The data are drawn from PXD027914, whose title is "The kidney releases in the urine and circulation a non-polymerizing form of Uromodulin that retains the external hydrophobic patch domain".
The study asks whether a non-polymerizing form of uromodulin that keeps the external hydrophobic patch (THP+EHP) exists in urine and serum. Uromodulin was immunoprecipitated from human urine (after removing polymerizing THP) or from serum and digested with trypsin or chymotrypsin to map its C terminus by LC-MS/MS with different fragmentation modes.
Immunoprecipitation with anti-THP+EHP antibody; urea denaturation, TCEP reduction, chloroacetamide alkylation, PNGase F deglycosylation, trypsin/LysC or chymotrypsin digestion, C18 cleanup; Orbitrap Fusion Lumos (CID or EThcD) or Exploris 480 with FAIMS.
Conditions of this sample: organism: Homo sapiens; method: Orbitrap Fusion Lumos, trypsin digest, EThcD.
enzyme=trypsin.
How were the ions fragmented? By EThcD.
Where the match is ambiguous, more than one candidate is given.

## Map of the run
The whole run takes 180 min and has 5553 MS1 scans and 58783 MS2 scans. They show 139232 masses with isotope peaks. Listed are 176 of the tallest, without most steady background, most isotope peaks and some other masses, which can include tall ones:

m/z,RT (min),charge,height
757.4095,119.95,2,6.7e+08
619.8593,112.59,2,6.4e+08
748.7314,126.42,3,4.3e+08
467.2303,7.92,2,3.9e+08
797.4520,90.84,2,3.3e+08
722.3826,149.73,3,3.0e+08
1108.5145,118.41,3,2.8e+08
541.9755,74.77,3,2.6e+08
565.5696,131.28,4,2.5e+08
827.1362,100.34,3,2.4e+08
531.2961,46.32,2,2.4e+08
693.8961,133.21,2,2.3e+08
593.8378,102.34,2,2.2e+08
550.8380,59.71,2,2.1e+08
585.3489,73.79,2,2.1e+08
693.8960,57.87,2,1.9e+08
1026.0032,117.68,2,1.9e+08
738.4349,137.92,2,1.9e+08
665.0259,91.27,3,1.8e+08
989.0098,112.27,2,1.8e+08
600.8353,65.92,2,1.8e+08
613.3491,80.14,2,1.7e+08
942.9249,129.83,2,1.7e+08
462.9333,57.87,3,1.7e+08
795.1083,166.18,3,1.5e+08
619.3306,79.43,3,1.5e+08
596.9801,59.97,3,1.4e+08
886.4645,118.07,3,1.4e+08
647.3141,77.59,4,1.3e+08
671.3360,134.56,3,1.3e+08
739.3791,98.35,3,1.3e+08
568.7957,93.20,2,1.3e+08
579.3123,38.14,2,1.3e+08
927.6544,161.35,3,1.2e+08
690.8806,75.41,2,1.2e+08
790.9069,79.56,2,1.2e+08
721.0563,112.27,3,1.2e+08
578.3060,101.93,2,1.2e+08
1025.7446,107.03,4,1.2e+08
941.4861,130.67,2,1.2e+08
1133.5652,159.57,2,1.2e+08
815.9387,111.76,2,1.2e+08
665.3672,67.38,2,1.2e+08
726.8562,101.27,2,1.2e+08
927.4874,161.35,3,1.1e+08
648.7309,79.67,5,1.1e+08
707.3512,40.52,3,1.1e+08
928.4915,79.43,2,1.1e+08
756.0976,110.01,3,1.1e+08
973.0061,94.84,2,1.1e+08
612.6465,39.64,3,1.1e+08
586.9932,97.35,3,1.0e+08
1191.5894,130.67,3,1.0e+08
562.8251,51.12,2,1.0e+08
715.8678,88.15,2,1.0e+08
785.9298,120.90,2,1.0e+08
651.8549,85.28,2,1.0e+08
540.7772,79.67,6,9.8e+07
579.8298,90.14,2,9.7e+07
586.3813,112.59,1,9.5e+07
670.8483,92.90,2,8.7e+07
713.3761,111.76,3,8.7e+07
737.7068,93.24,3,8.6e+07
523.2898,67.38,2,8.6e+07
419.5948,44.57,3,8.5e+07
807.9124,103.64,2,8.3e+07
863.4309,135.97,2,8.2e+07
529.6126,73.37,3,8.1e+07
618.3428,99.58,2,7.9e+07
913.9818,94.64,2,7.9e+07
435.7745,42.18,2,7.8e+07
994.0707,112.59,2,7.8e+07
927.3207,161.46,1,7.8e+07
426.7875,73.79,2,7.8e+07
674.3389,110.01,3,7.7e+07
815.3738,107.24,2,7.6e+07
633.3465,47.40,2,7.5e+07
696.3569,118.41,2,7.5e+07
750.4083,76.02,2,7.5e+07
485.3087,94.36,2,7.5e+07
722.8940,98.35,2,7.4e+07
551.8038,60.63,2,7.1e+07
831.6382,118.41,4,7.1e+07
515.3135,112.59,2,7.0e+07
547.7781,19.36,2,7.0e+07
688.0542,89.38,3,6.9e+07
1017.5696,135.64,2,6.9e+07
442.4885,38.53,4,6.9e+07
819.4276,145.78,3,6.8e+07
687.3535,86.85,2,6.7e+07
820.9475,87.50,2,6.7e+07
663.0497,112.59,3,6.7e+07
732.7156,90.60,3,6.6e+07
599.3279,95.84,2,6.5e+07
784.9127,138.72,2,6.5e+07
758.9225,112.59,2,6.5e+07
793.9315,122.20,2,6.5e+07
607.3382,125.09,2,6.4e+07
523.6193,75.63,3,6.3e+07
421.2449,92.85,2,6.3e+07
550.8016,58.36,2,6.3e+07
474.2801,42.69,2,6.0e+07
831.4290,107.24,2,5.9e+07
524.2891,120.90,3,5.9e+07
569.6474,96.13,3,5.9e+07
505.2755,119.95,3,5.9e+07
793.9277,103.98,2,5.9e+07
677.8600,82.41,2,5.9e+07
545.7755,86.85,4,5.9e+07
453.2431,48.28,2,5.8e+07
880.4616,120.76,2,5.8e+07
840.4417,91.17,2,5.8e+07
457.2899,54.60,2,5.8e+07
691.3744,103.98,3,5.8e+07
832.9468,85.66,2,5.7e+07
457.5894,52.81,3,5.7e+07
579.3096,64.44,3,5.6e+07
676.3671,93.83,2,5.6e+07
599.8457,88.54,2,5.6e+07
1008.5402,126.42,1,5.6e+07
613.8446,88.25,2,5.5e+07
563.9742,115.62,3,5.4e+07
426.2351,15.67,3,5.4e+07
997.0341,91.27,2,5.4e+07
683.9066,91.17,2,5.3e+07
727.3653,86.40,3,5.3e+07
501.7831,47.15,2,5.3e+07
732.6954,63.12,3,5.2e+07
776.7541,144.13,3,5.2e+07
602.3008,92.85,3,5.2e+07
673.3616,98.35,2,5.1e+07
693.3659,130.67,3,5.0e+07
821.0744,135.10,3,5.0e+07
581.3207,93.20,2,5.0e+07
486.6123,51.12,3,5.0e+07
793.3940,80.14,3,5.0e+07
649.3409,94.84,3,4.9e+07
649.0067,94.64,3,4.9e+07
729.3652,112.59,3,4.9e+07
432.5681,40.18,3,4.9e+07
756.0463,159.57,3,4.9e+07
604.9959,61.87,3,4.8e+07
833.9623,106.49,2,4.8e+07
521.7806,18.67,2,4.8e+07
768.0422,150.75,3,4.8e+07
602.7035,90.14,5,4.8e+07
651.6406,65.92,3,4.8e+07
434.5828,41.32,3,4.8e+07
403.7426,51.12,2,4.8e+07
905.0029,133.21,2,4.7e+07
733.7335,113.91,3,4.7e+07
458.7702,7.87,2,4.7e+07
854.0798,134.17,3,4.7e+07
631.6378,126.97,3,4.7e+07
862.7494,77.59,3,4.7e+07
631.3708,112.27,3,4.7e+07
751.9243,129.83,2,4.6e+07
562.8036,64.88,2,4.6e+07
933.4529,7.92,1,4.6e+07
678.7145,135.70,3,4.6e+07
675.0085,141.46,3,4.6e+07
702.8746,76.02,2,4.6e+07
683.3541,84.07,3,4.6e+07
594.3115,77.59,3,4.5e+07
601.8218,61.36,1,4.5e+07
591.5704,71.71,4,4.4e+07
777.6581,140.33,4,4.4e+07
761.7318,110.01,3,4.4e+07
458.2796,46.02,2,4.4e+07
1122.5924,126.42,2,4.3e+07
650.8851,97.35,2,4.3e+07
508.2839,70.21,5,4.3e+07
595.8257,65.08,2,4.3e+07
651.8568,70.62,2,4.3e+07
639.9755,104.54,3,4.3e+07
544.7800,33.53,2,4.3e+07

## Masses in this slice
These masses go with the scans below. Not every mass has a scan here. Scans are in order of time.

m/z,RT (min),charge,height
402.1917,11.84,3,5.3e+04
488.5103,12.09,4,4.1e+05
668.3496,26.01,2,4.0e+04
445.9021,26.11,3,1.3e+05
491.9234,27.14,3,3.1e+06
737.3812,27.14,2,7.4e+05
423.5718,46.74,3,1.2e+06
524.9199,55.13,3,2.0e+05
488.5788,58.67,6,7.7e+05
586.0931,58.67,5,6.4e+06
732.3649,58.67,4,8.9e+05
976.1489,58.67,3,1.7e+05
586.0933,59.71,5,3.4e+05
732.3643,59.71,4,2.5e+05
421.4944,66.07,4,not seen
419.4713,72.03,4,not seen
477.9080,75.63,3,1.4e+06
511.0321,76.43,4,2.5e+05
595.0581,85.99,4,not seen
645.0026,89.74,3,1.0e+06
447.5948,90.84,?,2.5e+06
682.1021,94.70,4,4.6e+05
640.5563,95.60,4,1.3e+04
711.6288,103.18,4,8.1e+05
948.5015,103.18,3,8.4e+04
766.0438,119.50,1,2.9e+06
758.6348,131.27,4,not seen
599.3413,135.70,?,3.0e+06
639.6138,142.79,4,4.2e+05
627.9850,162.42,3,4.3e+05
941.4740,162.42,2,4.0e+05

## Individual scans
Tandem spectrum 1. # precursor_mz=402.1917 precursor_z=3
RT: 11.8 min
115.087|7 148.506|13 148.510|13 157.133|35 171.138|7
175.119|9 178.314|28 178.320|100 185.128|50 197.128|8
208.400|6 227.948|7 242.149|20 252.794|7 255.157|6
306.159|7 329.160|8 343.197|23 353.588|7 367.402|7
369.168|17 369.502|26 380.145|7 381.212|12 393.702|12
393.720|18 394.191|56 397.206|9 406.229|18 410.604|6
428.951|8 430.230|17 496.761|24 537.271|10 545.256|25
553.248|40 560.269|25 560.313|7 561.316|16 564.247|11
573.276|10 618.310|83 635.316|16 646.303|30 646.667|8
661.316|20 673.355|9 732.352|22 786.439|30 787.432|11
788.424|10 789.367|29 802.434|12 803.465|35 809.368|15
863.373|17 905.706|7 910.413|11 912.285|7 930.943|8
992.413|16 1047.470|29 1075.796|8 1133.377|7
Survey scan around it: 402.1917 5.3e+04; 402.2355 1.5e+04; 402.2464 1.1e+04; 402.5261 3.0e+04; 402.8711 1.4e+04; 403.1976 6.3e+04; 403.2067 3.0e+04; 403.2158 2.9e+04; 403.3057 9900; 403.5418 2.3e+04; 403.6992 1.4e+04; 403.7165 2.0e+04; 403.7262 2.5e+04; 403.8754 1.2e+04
Assignment: VPESDTYTHR
Estimated confidence: 99%
What each peak is: {"y1": 175.119, "y9 2+": 553.248, "y9 3+": 369.168, "z3": 397.206, "z4": 560.269, "z5": 661.316, "z7": 863.373, "z8": 992.413, "b2": 197.128, "c3": 343.197, "c4": 430.230, "c5": 545.256, "c6": 646.303, "c7": 809.368, "c8": 910.413, "c9": 1047.470, "internal DTY": 380.145}

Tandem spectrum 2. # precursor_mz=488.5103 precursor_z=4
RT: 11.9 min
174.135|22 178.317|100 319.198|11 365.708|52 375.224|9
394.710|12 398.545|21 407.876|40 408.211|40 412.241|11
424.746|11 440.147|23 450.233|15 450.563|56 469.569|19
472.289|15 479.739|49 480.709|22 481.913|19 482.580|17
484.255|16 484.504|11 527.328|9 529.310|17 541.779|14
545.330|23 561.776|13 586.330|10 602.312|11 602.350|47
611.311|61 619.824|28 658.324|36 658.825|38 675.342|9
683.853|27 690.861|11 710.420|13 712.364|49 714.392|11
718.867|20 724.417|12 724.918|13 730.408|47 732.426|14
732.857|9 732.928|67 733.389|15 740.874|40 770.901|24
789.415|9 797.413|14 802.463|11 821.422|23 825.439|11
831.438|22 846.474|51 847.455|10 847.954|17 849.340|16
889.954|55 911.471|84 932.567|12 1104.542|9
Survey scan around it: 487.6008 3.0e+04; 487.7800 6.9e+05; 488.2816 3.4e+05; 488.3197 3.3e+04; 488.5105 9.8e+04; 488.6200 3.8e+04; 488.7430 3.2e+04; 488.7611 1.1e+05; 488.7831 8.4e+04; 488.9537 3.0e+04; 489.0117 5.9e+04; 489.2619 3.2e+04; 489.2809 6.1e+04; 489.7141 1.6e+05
Assignment: RHTKPNPM(+15.99)SGVQGGIVEK
Estimated confidence: 99%
What each peak is: {"y3": 375.224, "y5": 545.330, "y6": 602.350, "y7": 730.408, "y7 2+": 365.708, "z4": 472.289, "z5": 529.310, "z6": 586.330, "z7": 714.392, "z11": 1104.542, "z13 2+": 658.324, "z15 2+": 770.901, "z16 2+": 821.422, "z17 2+": 889.954, "b10 2+": 561.776, "b11 2+": 611.311, "b11 3+": 407.876, "b12 2+": 675.342, "b12 3+": 450.563, "b13 3+": 469.569, "b17 3+": 602.312, "c1": 174.135, "c3": 412.241, "c5 2+": 319.198, "c7 2+": 424.746, "c9 2+": 541.779, "c11 2+": 619.824, "c12 2+": 683.853, "c13 2+": 712.364, "c14 2+": 740.874, "c15 2+": 797.413, "c17 2+": 911.471, "prec-NH3 4+": 484.255, "b11 3+ isotope": 408.211, "prec-NH3 4+ isotope": 484.504, "z13 2+ isotope": 658.825}

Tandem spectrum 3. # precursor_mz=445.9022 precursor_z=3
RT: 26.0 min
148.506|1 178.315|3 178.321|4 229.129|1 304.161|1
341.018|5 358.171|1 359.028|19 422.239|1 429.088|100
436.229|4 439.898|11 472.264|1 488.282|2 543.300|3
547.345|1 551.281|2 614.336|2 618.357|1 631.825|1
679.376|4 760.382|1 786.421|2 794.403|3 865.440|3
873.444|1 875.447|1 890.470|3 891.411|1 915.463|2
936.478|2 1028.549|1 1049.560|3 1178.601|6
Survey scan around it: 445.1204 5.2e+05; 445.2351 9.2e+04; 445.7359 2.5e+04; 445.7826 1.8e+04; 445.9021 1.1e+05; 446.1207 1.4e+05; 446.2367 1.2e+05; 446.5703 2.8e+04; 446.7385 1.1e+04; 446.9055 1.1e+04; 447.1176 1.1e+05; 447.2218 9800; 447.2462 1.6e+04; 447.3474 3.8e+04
Assignment: QYIEKDAALER
Estimated confidence: 99%
What each peak is: {"y2": 304.161, "y4": 488.282, "z4": 472.264, "z5": 543.300, "z7": 786.421, "z8": 915.463, "z9": 1028.549, "c3": 422.239, "c4": 551.281, "c5": 679.376, "c6": 794.403, "c7": 865.440, "c8": 936.478, "c9": 1049.560, "c10": 1178.601, "prec-H2O 3+": 439.898}

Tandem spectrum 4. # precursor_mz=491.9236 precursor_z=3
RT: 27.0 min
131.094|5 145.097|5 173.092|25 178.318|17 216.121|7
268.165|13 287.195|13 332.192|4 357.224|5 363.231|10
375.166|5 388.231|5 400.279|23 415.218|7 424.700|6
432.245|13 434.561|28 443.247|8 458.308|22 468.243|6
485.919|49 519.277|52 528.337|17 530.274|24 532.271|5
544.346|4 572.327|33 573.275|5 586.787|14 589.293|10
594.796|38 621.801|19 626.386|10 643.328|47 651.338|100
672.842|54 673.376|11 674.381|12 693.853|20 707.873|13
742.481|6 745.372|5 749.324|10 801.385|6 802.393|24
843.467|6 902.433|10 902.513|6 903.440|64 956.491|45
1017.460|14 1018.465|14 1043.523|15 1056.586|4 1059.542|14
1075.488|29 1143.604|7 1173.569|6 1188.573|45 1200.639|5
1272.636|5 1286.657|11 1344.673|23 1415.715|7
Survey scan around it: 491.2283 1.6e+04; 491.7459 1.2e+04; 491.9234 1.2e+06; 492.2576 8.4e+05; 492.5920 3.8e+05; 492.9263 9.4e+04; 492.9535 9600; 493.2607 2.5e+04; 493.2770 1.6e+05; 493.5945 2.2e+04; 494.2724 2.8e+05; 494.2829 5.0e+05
Assignment: ATLESEPGTDGLRK
Estimated confidence: 99%
What each peak is: {"y8": 843.467, "y10": 1059.542, "y10 2+": 530.274, "y11 2+": 594.796, "y12 2+": 651.338, "y12 3+": 434.561, "y13 3+": 468.243, "z1": 131.094, "z2": 287.195, "z3": 400.279, "z5": 572.327, "z6": 673.376, "z9": 956.491, "z10": 1043.523, "z11 2+": 586.787, "z12 2+": 643.328, "z13 2+": 693.853, "b2": 173.092, "b4": 415.218, "c4": 432.245, "c5": 519.277, "c7": 745.372, "c8": 802.393, "c9": 903.440, "c10": 1018.465, "c11": 1075.488, "c13": 1344.673, "c13 2+": 672.842, "z4+H": 458.308, "z6+H": 674.381, "z11+H": 1173.569, "z12+H": 1286.657, "b3-H2O": 268.165, "c8-H": 801.385, "c9-H": 902.433, "c10-H": 1017.460, "a2": 145.097, "prec-H2O 3+": 485.919}
Apparently also in the isolation window: KGEVIVVC(+57.02)GPSGSGK [z=3] - y6 532.271, y7 589.293, b6 626.386, y8 749.324

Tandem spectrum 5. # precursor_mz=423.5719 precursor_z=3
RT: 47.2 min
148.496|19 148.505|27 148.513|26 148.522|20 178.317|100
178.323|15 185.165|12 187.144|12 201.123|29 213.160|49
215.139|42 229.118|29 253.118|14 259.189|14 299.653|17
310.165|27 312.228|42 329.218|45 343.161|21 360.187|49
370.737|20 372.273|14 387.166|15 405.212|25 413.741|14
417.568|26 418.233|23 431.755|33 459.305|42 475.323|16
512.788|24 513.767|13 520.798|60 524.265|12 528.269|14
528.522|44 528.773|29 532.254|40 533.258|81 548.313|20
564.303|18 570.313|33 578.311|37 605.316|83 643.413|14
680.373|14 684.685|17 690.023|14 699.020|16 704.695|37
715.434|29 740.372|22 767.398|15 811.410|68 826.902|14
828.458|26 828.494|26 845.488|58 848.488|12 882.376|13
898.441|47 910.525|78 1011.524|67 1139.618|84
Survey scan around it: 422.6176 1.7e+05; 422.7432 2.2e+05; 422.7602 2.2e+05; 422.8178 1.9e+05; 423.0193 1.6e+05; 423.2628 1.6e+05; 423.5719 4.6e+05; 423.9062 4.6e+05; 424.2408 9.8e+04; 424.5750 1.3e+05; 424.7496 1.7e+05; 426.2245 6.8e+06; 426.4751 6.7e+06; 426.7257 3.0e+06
Assignment: LDNWPPASLKK
Estimated confidence: 99%
What each peak is: {"y4": 475.323, "y6": 643.413, "y7 2+": 370.737, "y9 2+": 520.798, "y10 2+": 578.311, "z2": 259.189, "z3": 372.273, "z4": 459.305, "z8": 910.525, "z9 2+": 512.788, "b2": 229.118, "b3": 343.161, "c3": 360.187, "c6": 740.372, "c7": 811.410, "c8": 898.441, "c9": 1011.524, "c10": 1139.618, "c10 2+": 570.313, "a2": 201.123, "prec-H2O 3+": 417.568, "internal SLK": 329.218}

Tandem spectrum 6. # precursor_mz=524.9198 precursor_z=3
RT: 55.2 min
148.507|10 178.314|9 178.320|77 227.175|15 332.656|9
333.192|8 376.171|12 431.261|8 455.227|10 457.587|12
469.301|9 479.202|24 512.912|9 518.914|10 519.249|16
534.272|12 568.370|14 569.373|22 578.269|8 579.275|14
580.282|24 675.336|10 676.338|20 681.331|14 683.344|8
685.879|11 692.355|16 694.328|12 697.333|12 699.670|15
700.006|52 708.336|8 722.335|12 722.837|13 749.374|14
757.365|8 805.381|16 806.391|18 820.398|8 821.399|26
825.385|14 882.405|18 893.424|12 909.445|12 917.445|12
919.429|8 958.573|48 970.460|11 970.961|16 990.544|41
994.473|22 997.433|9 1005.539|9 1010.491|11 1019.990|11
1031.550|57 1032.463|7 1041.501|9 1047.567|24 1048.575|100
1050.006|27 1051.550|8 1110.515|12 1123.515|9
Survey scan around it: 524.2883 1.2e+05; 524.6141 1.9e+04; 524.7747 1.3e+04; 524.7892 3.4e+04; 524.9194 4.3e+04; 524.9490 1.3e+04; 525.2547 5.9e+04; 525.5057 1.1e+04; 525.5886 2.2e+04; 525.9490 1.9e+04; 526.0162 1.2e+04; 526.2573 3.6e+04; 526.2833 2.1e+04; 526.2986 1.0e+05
Assignment: YRNETSGGDLFWK
Estimated confidence: 99%
What each peak is: {"y2": 333.192, "y8": 909.445, "y8 2+": 455.227, "y9": 1010.491, "z5": 692.355, "z6": 749.374, "z7": 806.391, "z8": 893.424, "z9": 994.473, "z10": 1123.515, "z12 2+": 697.333, "b5 2+": 332.656, "b6 2+": 376.171, "c4": 580.282, "c5": 681.331, "c7": 825.385, "c8": 882.405, "c9": 997.433, "c10": 1110.515, "c12 2+": 722.335, "y7-NH3": 805.381, "c4-H": 579.275, "prec-H2O 3+": 518.914, "prec-H2O 3+ isotope": 519.249, "c12 2+ isotope": 722.837}
Apparently also in the isolation window: LIELVGC(+57.02)SR [z=2] - b2 227.175, b4 469.301, y4 479.202, b5 568.370, y5 578.269, y7 820.398

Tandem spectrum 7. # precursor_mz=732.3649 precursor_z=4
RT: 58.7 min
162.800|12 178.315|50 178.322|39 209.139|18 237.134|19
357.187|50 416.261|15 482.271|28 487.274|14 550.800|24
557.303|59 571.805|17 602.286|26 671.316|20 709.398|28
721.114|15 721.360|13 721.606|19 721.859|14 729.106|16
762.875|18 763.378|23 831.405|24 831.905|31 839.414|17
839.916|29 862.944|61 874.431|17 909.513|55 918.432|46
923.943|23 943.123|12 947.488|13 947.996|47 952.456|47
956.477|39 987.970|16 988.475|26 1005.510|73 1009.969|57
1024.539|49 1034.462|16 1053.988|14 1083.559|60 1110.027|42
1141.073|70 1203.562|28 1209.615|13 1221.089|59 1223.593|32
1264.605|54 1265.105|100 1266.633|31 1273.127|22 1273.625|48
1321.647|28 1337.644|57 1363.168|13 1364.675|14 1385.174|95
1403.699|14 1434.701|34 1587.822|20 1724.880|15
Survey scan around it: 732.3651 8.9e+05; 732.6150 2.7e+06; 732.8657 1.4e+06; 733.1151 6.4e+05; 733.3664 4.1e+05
Assignment: HVEVQVLSDGQGHAIHLGDRDC(+57.02)SLQR
Estimated confidence: 99%
What each peak is: {"y3": 416.261, "y14 2+": 839.414, "z4": 487.274, "z7": 918.432, "z10": 1203.562, "z10 2+": 602.286, "z13 2+": 762.875, "z14 2+": 831.405, "z16 2+": 923.943, "z17 2+": 952.456, "z18 2+": 1009.969, "z20 2+": 1110.027, "z22 2+": 1223.593, "z23 2+": 1273.127, "z24 2+": 1337.644, "b2": 237.134, "c4": 482.271, "c6": 709.398, "c8": 909.513, "c9": 1024.539, "c11": 1209.615, "c12": 1266.633, "c13": 1403.699, "c15": 1587.822, "c16": 1724.880, "c16 2+": 862.944, "c18 2+": 947.996, "c19 2+": 1005.510, "c20 2+": 1083.559, "c21 2+": 1141.073, "c22 2+": 1221.089, "c23 2+": 1264.605, "c25 2+": 1385.174, "z8+H": 1034.462, "b19-NH3 2+": 988.475, "a2": 209.139, "z13 2+ isotope": 763.378, "z14 2+ isotope": 831.905, "y14 2+ isotope": 839.916, "c23 2+ isotope": 1265.105, "z23 2+ isotope": 1273.625}

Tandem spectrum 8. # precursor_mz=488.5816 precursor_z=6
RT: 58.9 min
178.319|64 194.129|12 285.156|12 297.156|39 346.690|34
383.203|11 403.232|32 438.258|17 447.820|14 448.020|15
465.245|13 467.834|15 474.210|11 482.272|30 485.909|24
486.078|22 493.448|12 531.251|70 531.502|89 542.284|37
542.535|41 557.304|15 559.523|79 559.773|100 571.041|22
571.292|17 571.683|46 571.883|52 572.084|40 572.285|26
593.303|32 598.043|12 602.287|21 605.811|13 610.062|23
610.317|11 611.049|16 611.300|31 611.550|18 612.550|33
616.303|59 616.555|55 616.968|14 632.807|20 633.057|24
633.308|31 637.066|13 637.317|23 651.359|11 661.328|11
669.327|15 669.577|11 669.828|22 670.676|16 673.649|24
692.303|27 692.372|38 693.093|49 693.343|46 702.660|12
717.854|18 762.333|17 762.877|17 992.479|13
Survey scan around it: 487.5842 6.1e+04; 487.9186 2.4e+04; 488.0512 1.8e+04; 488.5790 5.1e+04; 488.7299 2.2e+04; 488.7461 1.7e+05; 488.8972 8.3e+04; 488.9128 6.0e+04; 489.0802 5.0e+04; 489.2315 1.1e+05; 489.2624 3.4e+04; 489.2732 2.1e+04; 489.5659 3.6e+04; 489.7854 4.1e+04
The same neutral mass as scan 7, at another charge and at about the same time. Recurring here: scan 7's c4, z10 2+ and z13 2+.
Assignment: HVEVQVLSDGQGHAIHLGDRDC(+57.02)SLQR
Estimated confidence: 90%
What each peak is: {"z6": 762.333, "z10 2+": 602.287, "z13 2+": 762.877, "z16 3+": 616.303, "z18 3+": 673.649, "z19 3+": 702.660, "b4": 465.245, "b5": 593.303, "b5 2+": 297.156, "b6": 692.372, "b6 2+": 346.690, "b7 2+": 403.232, "c3": 383.203, "c4": 482.272, "c19 3+": 670.676}

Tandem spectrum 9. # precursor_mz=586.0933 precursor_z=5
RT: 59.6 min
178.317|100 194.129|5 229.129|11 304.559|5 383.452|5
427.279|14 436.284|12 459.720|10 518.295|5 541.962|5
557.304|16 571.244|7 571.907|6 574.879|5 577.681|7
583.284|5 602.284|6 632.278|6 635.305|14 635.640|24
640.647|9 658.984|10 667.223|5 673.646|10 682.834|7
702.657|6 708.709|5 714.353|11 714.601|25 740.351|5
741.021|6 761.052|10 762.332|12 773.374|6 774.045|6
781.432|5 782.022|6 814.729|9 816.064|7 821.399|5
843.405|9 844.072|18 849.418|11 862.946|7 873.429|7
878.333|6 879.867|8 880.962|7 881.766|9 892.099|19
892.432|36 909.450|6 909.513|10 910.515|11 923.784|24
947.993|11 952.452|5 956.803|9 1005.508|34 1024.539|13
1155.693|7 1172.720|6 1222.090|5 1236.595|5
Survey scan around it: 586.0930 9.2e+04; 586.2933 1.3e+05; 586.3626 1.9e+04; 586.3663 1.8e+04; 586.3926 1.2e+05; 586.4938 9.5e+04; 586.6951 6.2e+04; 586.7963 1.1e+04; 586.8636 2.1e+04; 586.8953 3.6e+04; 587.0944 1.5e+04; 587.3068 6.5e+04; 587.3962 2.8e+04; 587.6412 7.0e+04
Same neutral mass as scan 7, at another charge. Recurring here: that scan's c8, c9, c16 2+, c18 2+, c19 2+, z10 2+ and z17 2+.
Assignment: HVEVQVLSDGQGHAIHLGDRDC(+57.02)SLQR
Estimated confidence: 99%
What each peak is: {"y17 3+": 640.647, "y22 3+": 821.399, "z6": 762.332, "z7 2+": 459.720, "z10 2+": 602.284, "z17 2+": 952.452, "z17 3+": 635.305, "z18 3+": 673.646, "z19 3+": 702.657, "z20 3+": 740.351, "z21 3+": 773.374, "z22 3+": 816.064, "z24 3+": 892.099, "c8": 909.513, "c9": 1024.539, "c16 2+": 862.946, "c18 2+": 947.993, "c19 2+": 1005.508, "c21 3+": 761.052, "c23 3+": 843.405, "c25 3+": 923.784, "z17 3+ isotope": 635.640, "z24 3+ isotope": 892.432, "c8 isotope": 910.515}

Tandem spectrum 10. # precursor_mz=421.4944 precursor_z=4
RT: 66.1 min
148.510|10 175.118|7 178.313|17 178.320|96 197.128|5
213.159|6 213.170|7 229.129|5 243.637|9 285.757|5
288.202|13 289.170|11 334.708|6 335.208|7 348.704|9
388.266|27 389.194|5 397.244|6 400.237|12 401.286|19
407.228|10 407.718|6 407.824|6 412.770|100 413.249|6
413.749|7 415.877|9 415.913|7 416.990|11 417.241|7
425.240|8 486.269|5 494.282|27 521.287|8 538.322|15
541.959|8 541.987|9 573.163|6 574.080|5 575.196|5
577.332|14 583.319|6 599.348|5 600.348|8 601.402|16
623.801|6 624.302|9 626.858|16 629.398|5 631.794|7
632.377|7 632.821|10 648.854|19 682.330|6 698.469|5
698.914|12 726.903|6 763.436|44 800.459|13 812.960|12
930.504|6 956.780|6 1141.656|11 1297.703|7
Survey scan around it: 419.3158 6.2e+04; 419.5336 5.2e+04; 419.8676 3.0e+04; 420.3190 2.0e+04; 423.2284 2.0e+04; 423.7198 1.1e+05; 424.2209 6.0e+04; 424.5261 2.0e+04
Assignment: LTRDPLSEVIRVER
Estimated confidence: 99%
What each peak is: {"y1": 175.118, "y8 2+": 494.282, "y10 2+": 599.348, "z11 2+": 648.854, "z12 2+": 726.903, "b4": 486.269, "b4 2+": 243.637, "b5": 583.319, "b6 2+": 348.704, "c3": 388.266, "c5": 600.348, "c7": 800.459, "c10": 1141.656, "c12 2+": 698.914, "c13 2+": 763.436, "z11+H": 1297.703, "b2-H2O": 197.128, "prec-H2O 4+": 416.990, "prec-NH3 4+": 417.241}

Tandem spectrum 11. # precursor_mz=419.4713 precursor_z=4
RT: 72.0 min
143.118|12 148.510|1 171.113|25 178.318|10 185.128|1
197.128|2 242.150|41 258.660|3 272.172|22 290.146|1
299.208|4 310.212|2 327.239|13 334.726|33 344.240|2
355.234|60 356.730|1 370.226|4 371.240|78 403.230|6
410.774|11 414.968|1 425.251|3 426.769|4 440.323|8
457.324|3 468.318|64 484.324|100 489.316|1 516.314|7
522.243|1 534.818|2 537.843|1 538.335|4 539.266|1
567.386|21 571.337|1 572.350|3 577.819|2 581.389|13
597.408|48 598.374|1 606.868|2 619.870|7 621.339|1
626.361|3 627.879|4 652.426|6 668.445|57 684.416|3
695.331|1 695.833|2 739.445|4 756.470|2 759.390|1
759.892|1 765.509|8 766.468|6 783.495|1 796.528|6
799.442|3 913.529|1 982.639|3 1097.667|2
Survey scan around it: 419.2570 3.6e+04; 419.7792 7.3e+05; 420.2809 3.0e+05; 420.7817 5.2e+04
Assignment: LRVPELEYHFTDR
Estimated confidence: 90%
What each peak is: {"y2": 290.146, "z4": 522.243, "z11 2+": 695.331, "c9 2+": 577.819, "c12 2+": 759.390, "prec-H2O 4+": 414.968, "z11 2+ isotope": 695.833, "c12 2+ isotope": 759.892}
Apparently also in the isolation window: GLALLVPR [z=2] - b2 171.113, b3 242.150, y2 272.172, b4 355.234, y3 371.240, b5 468.318, y4 484.324, b6 567.386, y5 597.408, y6 668.445

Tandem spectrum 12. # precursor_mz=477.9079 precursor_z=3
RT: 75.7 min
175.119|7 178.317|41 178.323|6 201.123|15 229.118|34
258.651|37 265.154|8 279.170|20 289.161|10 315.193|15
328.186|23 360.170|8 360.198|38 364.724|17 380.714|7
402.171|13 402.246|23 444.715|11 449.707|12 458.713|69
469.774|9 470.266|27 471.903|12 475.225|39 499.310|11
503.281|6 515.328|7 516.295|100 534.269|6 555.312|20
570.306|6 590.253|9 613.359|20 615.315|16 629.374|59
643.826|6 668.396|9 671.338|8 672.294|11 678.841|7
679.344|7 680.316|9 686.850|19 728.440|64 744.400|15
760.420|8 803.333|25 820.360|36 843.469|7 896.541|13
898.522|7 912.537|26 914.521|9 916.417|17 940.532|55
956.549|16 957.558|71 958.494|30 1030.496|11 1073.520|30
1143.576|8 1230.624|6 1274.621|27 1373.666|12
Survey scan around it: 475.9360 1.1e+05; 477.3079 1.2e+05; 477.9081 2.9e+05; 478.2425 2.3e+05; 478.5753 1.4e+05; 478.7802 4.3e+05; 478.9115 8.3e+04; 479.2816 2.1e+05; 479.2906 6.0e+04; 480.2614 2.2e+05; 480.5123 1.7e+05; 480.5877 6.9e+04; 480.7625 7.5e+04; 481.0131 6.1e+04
Assignment: EGRDDVMLPLMR
Estimated confidence: 99%
What each peak is: {"y1": 175.119, "y4": 516.295, "y4 2+": 258.651, "y5": 629.374, "y5 2+": 315.193, "y6": 760.420, "y6 2+": 380.714, "z5": 613.359, "z6": 744.400, "z7": 843.469, "z8": 958.494, "z9": 1073.520, "z10 2+": 615.315, "z11 2+": 643.826, "b6": 672.294, "b7": 803.333, "b7 2+": 402.171, "b8": 916.417, "b8 2+": 458.713, "c3": 360.198, "c4": 475.225, "c5": 590.253, "c7": 820.360, "c9": 1030.496, "c10": 1143.576, "c11": 1274.621, "z10+H": 1230.624, "b8-H2O 2+": 449.707, "prec-H2O 3+": 471.903}

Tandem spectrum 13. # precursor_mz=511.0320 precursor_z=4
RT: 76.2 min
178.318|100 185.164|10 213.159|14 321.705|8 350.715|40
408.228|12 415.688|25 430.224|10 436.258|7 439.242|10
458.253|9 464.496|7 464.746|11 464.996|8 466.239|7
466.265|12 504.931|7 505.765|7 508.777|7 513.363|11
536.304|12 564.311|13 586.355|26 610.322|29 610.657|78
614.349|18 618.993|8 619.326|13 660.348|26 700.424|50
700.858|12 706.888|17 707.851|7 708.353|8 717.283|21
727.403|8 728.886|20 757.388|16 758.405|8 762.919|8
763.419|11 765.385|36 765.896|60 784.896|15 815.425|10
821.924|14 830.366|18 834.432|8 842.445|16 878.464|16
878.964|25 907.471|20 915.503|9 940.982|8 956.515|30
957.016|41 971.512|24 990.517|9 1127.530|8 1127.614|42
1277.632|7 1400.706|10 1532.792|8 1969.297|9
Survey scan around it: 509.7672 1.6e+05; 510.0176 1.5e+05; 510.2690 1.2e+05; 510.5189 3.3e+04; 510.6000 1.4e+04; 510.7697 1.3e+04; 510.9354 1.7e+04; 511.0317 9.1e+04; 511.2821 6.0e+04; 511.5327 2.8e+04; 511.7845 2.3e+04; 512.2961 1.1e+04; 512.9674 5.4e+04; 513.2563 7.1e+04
Assignment: IVELNDGGVGRDASELLRK
Estimated confidence: 50%
Alternative assignments: IVEINDGGVGRDASELLRK, 50%
I/L variants: identical fragment masses.
What each peak is, taking the likeliest candidate: {"y8 2+": 466.265, "y17 3+": 610.322, "z4": 513.363, "z5 2+": 321.705, "z8": 915.503, "z8 2+": 458.253, "z9 2+": 536.304, "z11 2+": 614.349, "z14 2+": 728.886, "z16 2+": 842.445, "b2": 213.159, "c5": 586.355, "c7": 758.405, "c8": 815.425, "c10": 971.512, "c11": 1127.614, "c11 2+": 564.311, "c14": 1400.706, "c14 2+": 700.858, "c15 2+": 765.385, "c16 2+": 821.924, "c17 2+": 878.464, "c18 2+": 956.515, "a2": 185.164, "c17 2+ isotope": 878.964, "c18 2+ isotope": 957.016}

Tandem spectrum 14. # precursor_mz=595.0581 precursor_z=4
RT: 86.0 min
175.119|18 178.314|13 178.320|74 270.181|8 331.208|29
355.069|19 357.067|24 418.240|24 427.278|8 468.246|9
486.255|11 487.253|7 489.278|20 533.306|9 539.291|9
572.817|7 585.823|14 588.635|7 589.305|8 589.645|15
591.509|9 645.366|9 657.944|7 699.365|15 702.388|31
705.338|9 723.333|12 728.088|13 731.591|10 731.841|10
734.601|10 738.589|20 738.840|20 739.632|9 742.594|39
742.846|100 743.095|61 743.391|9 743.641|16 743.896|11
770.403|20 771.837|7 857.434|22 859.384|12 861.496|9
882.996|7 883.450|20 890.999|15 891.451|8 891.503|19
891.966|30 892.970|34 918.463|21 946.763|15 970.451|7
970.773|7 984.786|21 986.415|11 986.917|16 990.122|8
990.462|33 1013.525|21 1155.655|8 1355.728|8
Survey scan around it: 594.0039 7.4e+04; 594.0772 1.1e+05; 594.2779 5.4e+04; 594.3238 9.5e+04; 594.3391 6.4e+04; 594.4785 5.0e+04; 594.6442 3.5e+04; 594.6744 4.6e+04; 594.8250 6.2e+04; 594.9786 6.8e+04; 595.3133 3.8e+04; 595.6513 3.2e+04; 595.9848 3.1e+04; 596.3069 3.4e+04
Assignment: unassigned

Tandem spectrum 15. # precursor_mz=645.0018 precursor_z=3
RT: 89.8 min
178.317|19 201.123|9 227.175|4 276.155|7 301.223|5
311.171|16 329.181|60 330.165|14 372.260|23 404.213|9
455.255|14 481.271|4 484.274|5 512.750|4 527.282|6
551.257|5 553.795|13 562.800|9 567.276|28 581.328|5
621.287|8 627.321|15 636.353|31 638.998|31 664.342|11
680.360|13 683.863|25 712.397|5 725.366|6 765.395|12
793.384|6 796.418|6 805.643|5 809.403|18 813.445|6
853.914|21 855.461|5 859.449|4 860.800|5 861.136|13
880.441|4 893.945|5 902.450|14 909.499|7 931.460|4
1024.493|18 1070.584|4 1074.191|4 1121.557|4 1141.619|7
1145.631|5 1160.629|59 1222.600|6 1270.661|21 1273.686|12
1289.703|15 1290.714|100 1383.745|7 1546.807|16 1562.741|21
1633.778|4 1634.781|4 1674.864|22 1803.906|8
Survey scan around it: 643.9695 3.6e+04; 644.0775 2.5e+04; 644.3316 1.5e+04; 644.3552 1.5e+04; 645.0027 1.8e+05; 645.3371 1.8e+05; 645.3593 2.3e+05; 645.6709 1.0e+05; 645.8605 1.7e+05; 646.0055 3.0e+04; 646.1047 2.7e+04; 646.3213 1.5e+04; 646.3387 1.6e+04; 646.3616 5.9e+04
Assignment: LLGAEPNTLGSAELYQEK
Estimated confidence: 75%
Alternative assignments: LIGAEPNTLGSAELYQEK, 25%
I/L variants: identical fragment masses.
What each peak is, taking the likeliest candidate: {"y2": 276.155, "y3": 404.213, "y4": 567.276, "y5": 680.360, "y6": 809.403, "y7": 880.441, "y9": 1024.493, "y9 2+": 512.750, "y13 2+": 725.366, "y16 2+": 853.914, "z4": 551.257, "z5": 664.342, "z6": 793.384, "z10": 1121.557, "z11": 1222.600, "z14": 1562.741, "z15": 1633.778, "z17 2+": 902.450, "b2": 227.175, "b5": 484.274, "b6": 581.328, "b8": 796.418, "b9": 909.499, "c3": 301.223, "c4": 372.260, "c7": 712.397, "c8": 813.445, "c11": 1070.584, "c12": 1141.619, "c13": 1270.661, "c14": 1383.745, "c15": 1546.807, "c16": 1674.864, "c17": 1803.906, "z15+H": 1634.781, "prec-H2O 3+": 638.998, "internal NTL-H2O": 311.171, "internal NTL": 329.181}

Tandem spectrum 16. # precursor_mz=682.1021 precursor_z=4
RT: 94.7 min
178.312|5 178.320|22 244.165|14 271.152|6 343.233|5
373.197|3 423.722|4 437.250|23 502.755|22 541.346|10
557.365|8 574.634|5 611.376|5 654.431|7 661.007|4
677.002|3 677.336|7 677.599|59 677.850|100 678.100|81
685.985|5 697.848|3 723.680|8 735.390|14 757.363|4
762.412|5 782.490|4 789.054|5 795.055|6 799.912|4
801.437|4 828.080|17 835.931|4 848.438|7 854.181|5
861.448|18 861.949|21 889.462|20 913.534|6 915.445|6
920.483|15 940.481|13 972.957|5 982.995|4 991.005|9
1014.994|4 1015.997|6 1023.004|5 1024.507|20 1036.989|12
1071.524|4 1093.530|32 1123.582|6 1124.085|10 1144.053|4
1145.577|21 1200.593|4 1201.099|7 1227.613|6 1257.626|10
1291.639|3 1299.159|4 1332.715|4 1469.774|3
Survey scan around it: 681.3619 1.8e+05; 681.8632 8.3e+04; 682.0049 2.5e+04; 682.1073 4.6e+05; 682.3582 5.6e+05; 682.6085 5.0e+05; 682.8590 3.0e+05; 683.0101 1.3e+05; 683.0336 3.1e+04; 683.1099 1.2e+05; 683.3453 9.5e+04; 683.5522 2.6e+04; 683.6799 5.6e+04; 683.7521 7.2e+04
Assignment: KQYDPLTGTPLTHEAC(+57.02)DQLTIVPK
Estimated confidence: 99%
What each peak is: {"y2": 244.165, "y3": 343.233, "y5": 557.365, "y8": 913.534, "y15 2+": 861.448, "y15 3+": 574.634, "y17 2+": 940.481, "y18 2+": 991.005, "y18 3+": 661.007, "y23 2+": 1299.159, "z5": 541.346, "z6": 654.431, "z7": 782.490, "z11": 1257.626, "z12 2+": 697.848, "z18 2+": 982.995, "z21 2+": 1145.577, "b6 2+": 373.197, "b7 2+": 423.722, "b9 2+": 502.755, "b18 3+": 685.985, "b19 3+": 723.680, "b20 3+": 757.363, "b21 3+": 795.055, "b22 3+": 828.080, "c3": 437.250, "c6": 762.412, "c8": 920.483, "c12": 1332.715, "c13": 1469.774, "c13 2+": 735.390, "c14 2+": 799.912, "c16 2+": 915.445, "c17 2+": 972.957, "c18 2+": 1036.989, "c19 2+": 1093.530, "c20 2+": 1144.053, "c21 2+": 1200.593, "prec-H2O 4+": 677.599, "prec-NH3 4+": 677.850, "prec-NH3 4+ isotope": 678.100, "y15 2+ isotope": 861.949, "c21 2+ isotope": 1201.099}

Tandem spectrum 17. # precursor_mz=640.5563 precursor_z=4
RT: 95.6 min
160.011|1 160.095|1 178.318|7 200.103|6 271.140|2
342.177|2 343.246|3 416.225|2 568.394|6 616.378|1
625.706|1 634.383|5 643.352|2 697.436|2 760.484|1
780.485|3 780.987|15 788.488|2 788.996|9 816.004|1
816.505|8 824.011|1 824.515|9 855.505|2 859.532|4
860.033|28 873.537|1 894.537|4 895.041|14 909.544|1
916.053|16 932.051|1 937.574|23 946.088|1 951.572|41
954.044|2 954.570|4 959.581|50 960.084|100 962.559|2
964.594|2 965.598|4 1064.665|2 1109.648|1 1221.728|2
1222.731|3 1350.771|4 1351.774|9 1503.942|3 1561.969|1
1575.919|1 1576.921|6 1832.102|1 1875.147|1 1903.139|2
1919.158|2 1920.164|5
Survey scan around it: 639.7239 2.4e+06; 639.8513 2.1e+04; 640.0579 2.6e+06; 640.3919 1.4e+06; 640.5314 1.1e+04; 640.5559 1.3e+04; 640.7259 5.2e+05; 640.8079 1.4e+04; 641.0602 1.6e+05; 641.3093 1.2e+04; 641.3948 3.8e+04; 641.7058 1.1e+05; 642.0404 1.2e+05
Assignment: unknown

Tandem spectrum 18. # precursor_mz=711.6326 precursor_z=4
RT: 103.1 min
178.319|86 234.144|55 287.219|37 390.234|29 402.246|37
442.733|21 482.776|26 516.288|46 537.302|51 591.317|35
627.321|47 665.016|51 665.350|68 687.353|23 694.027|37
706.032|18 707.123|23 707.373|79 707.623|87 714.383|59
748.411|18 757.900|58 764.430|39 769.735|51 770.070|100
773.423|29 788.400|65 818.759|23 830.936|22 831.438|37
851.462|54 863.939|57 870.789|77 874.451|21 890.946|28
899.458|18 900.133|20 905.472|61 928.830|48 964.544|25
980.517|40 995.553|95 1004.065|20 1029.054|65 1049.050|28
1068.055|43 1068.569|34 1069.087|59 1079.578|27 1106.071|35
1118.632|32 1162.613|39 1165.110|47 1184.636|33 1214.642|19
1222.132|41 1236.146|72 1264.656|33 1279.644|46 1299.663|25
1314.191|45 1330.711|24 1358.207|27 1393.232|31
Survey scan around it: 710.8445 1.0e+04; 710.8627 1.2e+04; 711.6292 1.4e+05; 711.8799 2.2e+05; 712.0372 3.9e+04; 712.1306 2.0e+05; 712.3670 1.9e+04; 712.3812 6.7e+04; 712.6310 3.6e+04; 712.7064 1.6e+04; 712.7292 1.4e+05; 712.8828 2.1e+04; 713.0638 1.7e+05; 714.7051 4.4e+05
Assignment: LRDNNGTLPVSDKSDPAVISNLFGVSK
Estimated confidence: 90%
What each peak is: {"y2": 234.144, "y4": 390.234, "y5": 537.302, "y7": 764.430, "y8": 851.462, "y9": 964.544, "y9 2+": 482.776, "y19 2+": 980.517, "z7": 748.411, "z11": 1118.632, "z13": 1330.711, "z15 2+": 773.423, "z16 2+": 830.936, "z17 2+": 874.451, "z20 2+": 1029.054, "z21 2+": 1079.578, "z23 2+": 1165.110, "z24 2+": 1222.132, "z25 2+": 1279.644, "b8 2+": 442.733, "b17 2+": 890.946, "b18 3+": 627.321, "b19 3+": 665.016, "b20 3+": 694.027, "b22 3+": 769.735, "b23 3+": 818.759, "b25 3+": 870.789, "c2": 287.219, "c3": 402.246, "c4": 516.288, "c6": 687.353, "c7": 788.400, "c11": 1184.636, "c12": 1299.663, "c13 2+": 714.383, "c14 2+": 757.900, "c16 2+": 863.939, "c17 2+": 899.458, "c20 2+": 1049.050, "c21 2+": 1106.071, "c22 2+": 1162.613, "c23 2+": 1236.146, "c24 2+": 1264.656, "c25 2+": 1314.191, "c26 3+": 905.472, "y13-NH3 2+": 665.350, "prec-H2O 4+": 707.123, "prec-NH3 4+": 707.373, "prec-NH3 4+ isotope": 707.623, "b22 3+ isotope": 770.070, "z16 2+ isotope": 831.438}

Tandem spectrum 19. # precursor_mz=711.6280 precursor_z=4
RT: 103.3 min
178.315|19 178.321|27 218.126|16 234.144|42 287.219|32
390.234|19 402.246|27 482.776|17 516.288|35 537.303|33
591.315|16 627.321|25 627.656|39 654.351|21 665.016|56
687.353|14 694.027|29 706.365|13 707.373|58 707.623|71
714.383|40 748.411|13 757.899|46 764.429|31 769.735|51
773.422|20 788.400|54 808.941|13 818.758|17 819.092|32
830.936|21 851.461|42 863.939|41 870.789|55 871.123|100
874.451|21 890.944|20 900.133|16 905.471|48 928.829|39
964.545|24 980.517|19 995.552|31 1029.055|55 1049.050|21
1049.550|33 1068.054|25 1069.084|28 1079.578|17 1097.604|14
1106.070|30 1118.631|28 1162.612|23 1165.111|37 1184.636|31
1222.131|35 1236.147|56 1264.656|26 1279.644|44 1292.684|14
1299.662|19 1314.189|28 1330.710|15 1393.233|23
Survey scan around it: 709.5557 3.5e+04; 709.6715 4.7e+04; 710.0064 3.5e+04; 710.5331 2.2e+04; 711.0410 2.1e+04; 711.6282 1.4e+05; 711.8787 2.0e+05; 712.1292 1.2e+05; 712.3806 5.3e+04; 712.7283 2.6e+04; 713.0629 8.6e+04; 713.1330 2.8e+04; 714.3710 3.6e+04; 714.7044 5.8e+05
The same precursor as scan 18 and at about the same time. Recurring here: that scan's z15 2+, z16 2+, z17 2+, z20 2+, z21 2+, z23 2+, z24 2+ and z25 2+.
Assignment: LRDNNGTLPVSDKSDPAVISNLFGVSK
Estimated confidence: 99%
What each peak is: {"y2": 234.144, "y4": 390.234, "y5": 537.303, "y7": 764.429, "y8": 851.461, "y9": 964.545, "y9 2+": 482.776, "y19 2+": 980.517, "z2": 218.126, "z7": 748.411, "z11": 1118.631, "z13": 1330.710, "z15 2+": 773.422, "z16 2+": 830.936, "z17 2+": 874.451, "z20 2+": 1029.055, "z21 2+": 1079.578, "z23 2+": 1165.111, "z24 2+": 1222.131, "z25 2+": 1279.644, "b17 2+": 890.944, "b18 3+": 627.321, "b19 3+": 665.016, "b20 3+": 694.027, "b22 3+": 769.735, "b23 3+": 818.758, "b25 3+": 870.789, "c2": 287.219, "c3": 402.246, "c4": 516.288, "c6": 687.353, "c7": 788.400, "c10": 1097.604, "c11": 1184.636, "c12": 1299.662, "c13 2+": 714.383, "c14 2+": 757.899, "c16 2+": 863.939, "c20 2+": 1049.050, "c21 2+": 1106.070, "c22 2+": 1162.612, "c23 2+": 1236.147, "c24 2+": 1264.656, "c25 2+": 1314.189, "c26 3+": 905.471, "prec-NH3 4+": 707.373, "b18 3+ isotope": 627.656, "prec-NH3 4+ isotope": 707.623, "b23 3+ isotope": 819.092, "b25 3+ isotope": 871.123, "c20 2+ isotope": 1049.550}

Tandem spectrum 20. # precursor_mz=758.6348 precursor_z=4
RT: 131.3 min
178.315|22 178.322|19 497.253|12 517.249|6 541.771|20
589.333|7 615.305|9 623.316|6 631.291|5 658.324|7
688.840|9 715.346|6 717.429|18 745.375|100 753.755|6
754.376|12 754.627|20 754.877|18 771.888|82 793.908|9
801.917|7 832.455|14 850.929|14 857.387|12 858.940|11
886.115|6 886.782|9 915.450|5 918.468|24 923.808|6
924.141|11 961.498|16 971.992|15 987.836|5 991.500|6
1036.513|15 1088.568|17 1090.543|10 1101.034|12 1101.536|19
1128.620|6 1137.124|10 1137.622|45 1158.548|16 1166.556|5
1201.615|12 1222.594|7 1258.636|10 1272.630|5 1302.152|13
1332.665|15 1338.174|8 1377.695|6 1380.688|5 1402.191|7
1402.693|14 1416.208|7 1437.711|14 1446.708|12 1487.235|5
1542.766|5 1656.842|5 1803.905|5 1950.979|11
Assignment: FDIPVKDEELENLPFFKPEPNSAEAR
Estimated confidence: 99%
What each peak is: {"y11 2+": 623.316, "y13 2+": 745.375, "y13 3+": 497.253, "y14 2+": 801.917, "y15 2+": 858.940, "y20 2+": 1166.556, "y23 3+": 886.115, "y24 3+": 923.808, "z5": 517.249, "z6": 631.291, "z8": 857.387, "z10 2+": 541.771, "z11 2+": 615.305, "z12 2+": 688.840, "z14 2+": 793.908, "z15 2+": 850.929, "z16 2+": 915.450, "z17 2+": 971.992, "z18 2+": 1036.513, "z19 2+": 1101.034, "z20 2+": 1158.548, "z21 2+": 1222.594, "z24 3+": 918.468, "b11 2+": 658.324, "b12 2+": 715.346, "b13": 1542.766, "b13 2+": 771.888, "c5": 589.333, "c6": 717.429, "c7": 832.455, "c8": 961.498, "c9": 1090.543, "c11": 1332.665, "c12": 1446.708, "c14": 1656.842, "c15": 1803.905, "c16": 1950.979, "c18 2+": 1088.568, "c20 2+": 1201.615, "c21 2+": 1258.636, "c22 2+": 1302.152, "c24 2+": 1402.191, "c25 2+": 1437.711, "prec-NH3 4+": 754.376, "prec-NH3 4+ isotope": 754.627, "prec-NH3 4+ 2nd isotope": 754.877, "y24 3+ isotope": 924.141, "z19 2+ isotope": 1101.536, "c24 2+ isotope": 1402.693}

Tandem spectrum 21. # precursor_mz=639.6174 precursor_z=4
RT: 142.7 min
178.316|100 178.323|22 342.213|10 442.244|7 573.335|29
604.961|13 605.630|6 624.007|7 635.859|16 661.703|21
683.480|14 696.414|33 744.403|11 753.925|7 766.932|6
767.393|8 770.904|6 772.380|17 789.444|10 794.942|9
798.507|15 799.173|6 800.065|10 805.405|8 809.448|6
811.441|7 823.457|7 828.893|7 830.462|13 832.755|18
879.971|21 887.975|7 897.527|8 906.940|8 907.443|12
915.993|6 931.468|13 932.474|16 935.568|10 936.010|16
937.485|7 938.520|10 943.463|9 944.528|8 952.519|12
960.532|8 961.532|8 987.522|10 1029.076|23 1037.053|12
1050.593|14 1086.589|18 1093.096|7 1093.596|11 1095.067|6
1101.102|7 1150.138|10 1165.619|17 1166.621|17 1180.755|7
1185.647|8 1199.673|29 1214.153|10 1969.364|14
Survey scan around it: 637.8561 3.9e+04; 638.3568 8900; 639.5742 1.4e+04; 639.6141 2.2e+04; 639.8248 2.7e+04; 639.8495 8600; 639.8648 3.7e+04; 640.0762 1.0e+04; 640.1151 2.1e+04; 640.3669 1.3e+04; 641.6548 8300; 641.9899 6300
Assignment: IGALIVVDHDDRPIGALNLGDLLR
Estimated confidence: 90%
What each peak is: {"y5": 573.335, "y16 2+": 887.975, "y20 2+": 1101.102, "z8": 897.527, "z13 2+": 696.414, "z14 2+": 753.925, "z15 2+": 811.441, "z16 2+": 879.971, "z17 2+": 937.485, "z20 2+": 1093.096, "z23 3+": 809.448, "b18 3+": 624.007, "b19 3+": 661.703, "c7": 683.480, "c8": 798.507, "c9": 935.568, "c10": 1050.593, "c11": 1165.619, "c15 2+": 794.942, "c16 2+": 830.462, "c20 2+": 1029.076, "c21 2+": 1086.589, "c23 2+": 1199.673, "z20 2+ isotope": 1093.596, "c11 isotope": 1166.621}

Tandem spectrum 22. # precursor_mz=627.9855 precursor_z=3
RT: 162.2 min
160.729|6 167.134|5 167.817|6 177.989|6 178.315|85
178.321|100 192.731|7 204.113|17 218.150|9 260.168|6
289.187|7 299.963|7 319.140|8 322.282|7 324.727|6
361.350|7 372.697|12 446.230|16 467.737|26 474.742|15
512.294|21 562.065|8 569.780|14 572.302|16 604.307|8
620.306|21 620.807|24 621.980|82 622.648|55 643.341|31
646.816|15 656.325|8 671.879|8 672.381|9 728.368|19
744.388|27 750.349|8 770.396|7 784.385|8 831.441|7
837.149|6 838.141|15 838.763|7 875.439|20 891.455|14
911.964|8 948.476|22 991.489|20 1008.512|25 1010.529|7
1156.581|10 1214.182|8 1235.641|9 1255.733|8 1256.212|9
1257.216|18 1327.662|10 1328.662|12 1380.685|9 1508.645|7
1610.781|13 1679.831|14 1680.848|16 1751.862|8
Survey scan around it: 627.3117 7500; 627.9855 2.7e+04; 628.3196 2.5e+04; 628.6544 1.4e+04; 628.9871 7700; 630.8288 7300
Assignment: WDLATYIAGFTADPAAAK
Estimated confidence: 99%
What each peak is: {"y2": 218.150, "y3": 289.187, "y6": 572.302, "y7": 643.341, "y8": 744.388, "y8 2+": 372.697, "y9": 891.455, "y9 2+": 446.230, "y10": 948.476, "y10 2+": 474.742, "z8": 728.368, "z9": 875.439, "z14": 1380.685, "z17": 1679.831, "b6": 750.349, "b9": 991.489, "c1": 204.113, "c2": 319.140, "c5": 604.307, "c9": 1008.512, "c12": 1327.662, "c15": 1610.781, "z17+H": 1680.848, "prec-H2O 3+": 621.980, "c12 isotope": 1328.662}

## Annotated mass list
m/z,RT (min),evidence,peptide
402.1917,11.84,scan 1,VPESDTYTHR
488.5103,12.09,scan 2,RHTKPNPM(+15.99)SGVQGGIVEK
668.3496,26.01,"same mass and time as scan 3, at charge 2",QYIEKDAALER
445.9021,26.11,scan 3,QYIEKDAALER
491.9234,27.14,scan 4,ATLESEPGTDGLRK
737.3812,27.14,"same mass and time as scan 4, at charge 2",ATLESEPGTDGLRK
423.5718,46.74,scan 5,LDNWPPASLKK
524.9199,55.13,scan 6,YRNETSGGDLFWK
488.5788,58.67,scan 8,HVEVQVLSDGQGHAIHLGDRDC(+57.02)SLQR
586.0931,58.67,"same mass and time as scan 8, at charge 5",HVEVQVLSDGQGHAIHLGDRDC(+57.02)SLQR
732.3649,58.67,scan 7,HVEVQVLSDGQGHAIHLGDRDC(+57.02)SLQR
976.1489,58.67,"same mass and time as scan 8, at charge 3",HVEVQVLSDGQGHAIHLGDRDC(+57.02)SLQR
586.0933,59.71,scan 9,HVEVQVLSDGQGHAIHLGDRDC(+57.02)SLQR
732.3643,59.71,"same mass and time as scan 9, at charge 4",HVEVQVLSDGQGHAIHLGDRDC(+57.02)SLQR
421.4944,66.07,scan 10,LTRDPLSEVIRVER
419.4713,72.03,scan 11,LRVPELEYHFTDR
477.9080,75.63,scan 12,EGRDDVMLPLMR
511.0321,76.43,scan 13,IVELNDGGVGRDASELLRK (I or L uncertain)
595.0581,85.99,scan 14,unassigned
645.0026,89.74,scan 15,LLGAEPNTLGSAELYQEK (I or L uncertain)
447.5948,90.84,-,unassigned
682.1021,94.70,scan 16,KQYDPLTGTPLTHEAC(+57.02)DQLTIVPK
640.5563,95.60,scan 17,unassigned
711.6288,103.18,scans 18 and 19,LRDNNGTLPVSDKSDPAVISNLFGVSK
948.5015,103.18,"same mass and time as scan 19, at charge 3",LRDNNGTLPVSDKSDPAVISNLFGVSK
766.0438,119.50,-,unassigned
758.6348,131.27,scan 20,FDIPVKDEELENLPFFKPEPNSAEAR
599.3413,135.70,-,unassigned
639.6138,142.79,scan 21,IGALIVVDHDDRPIGALNLGDLLR
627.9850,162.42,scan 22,WDLATYIAGFTADPAAAK
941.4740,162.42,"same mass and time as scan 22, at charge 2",WDLATYIAGFTADPAAAK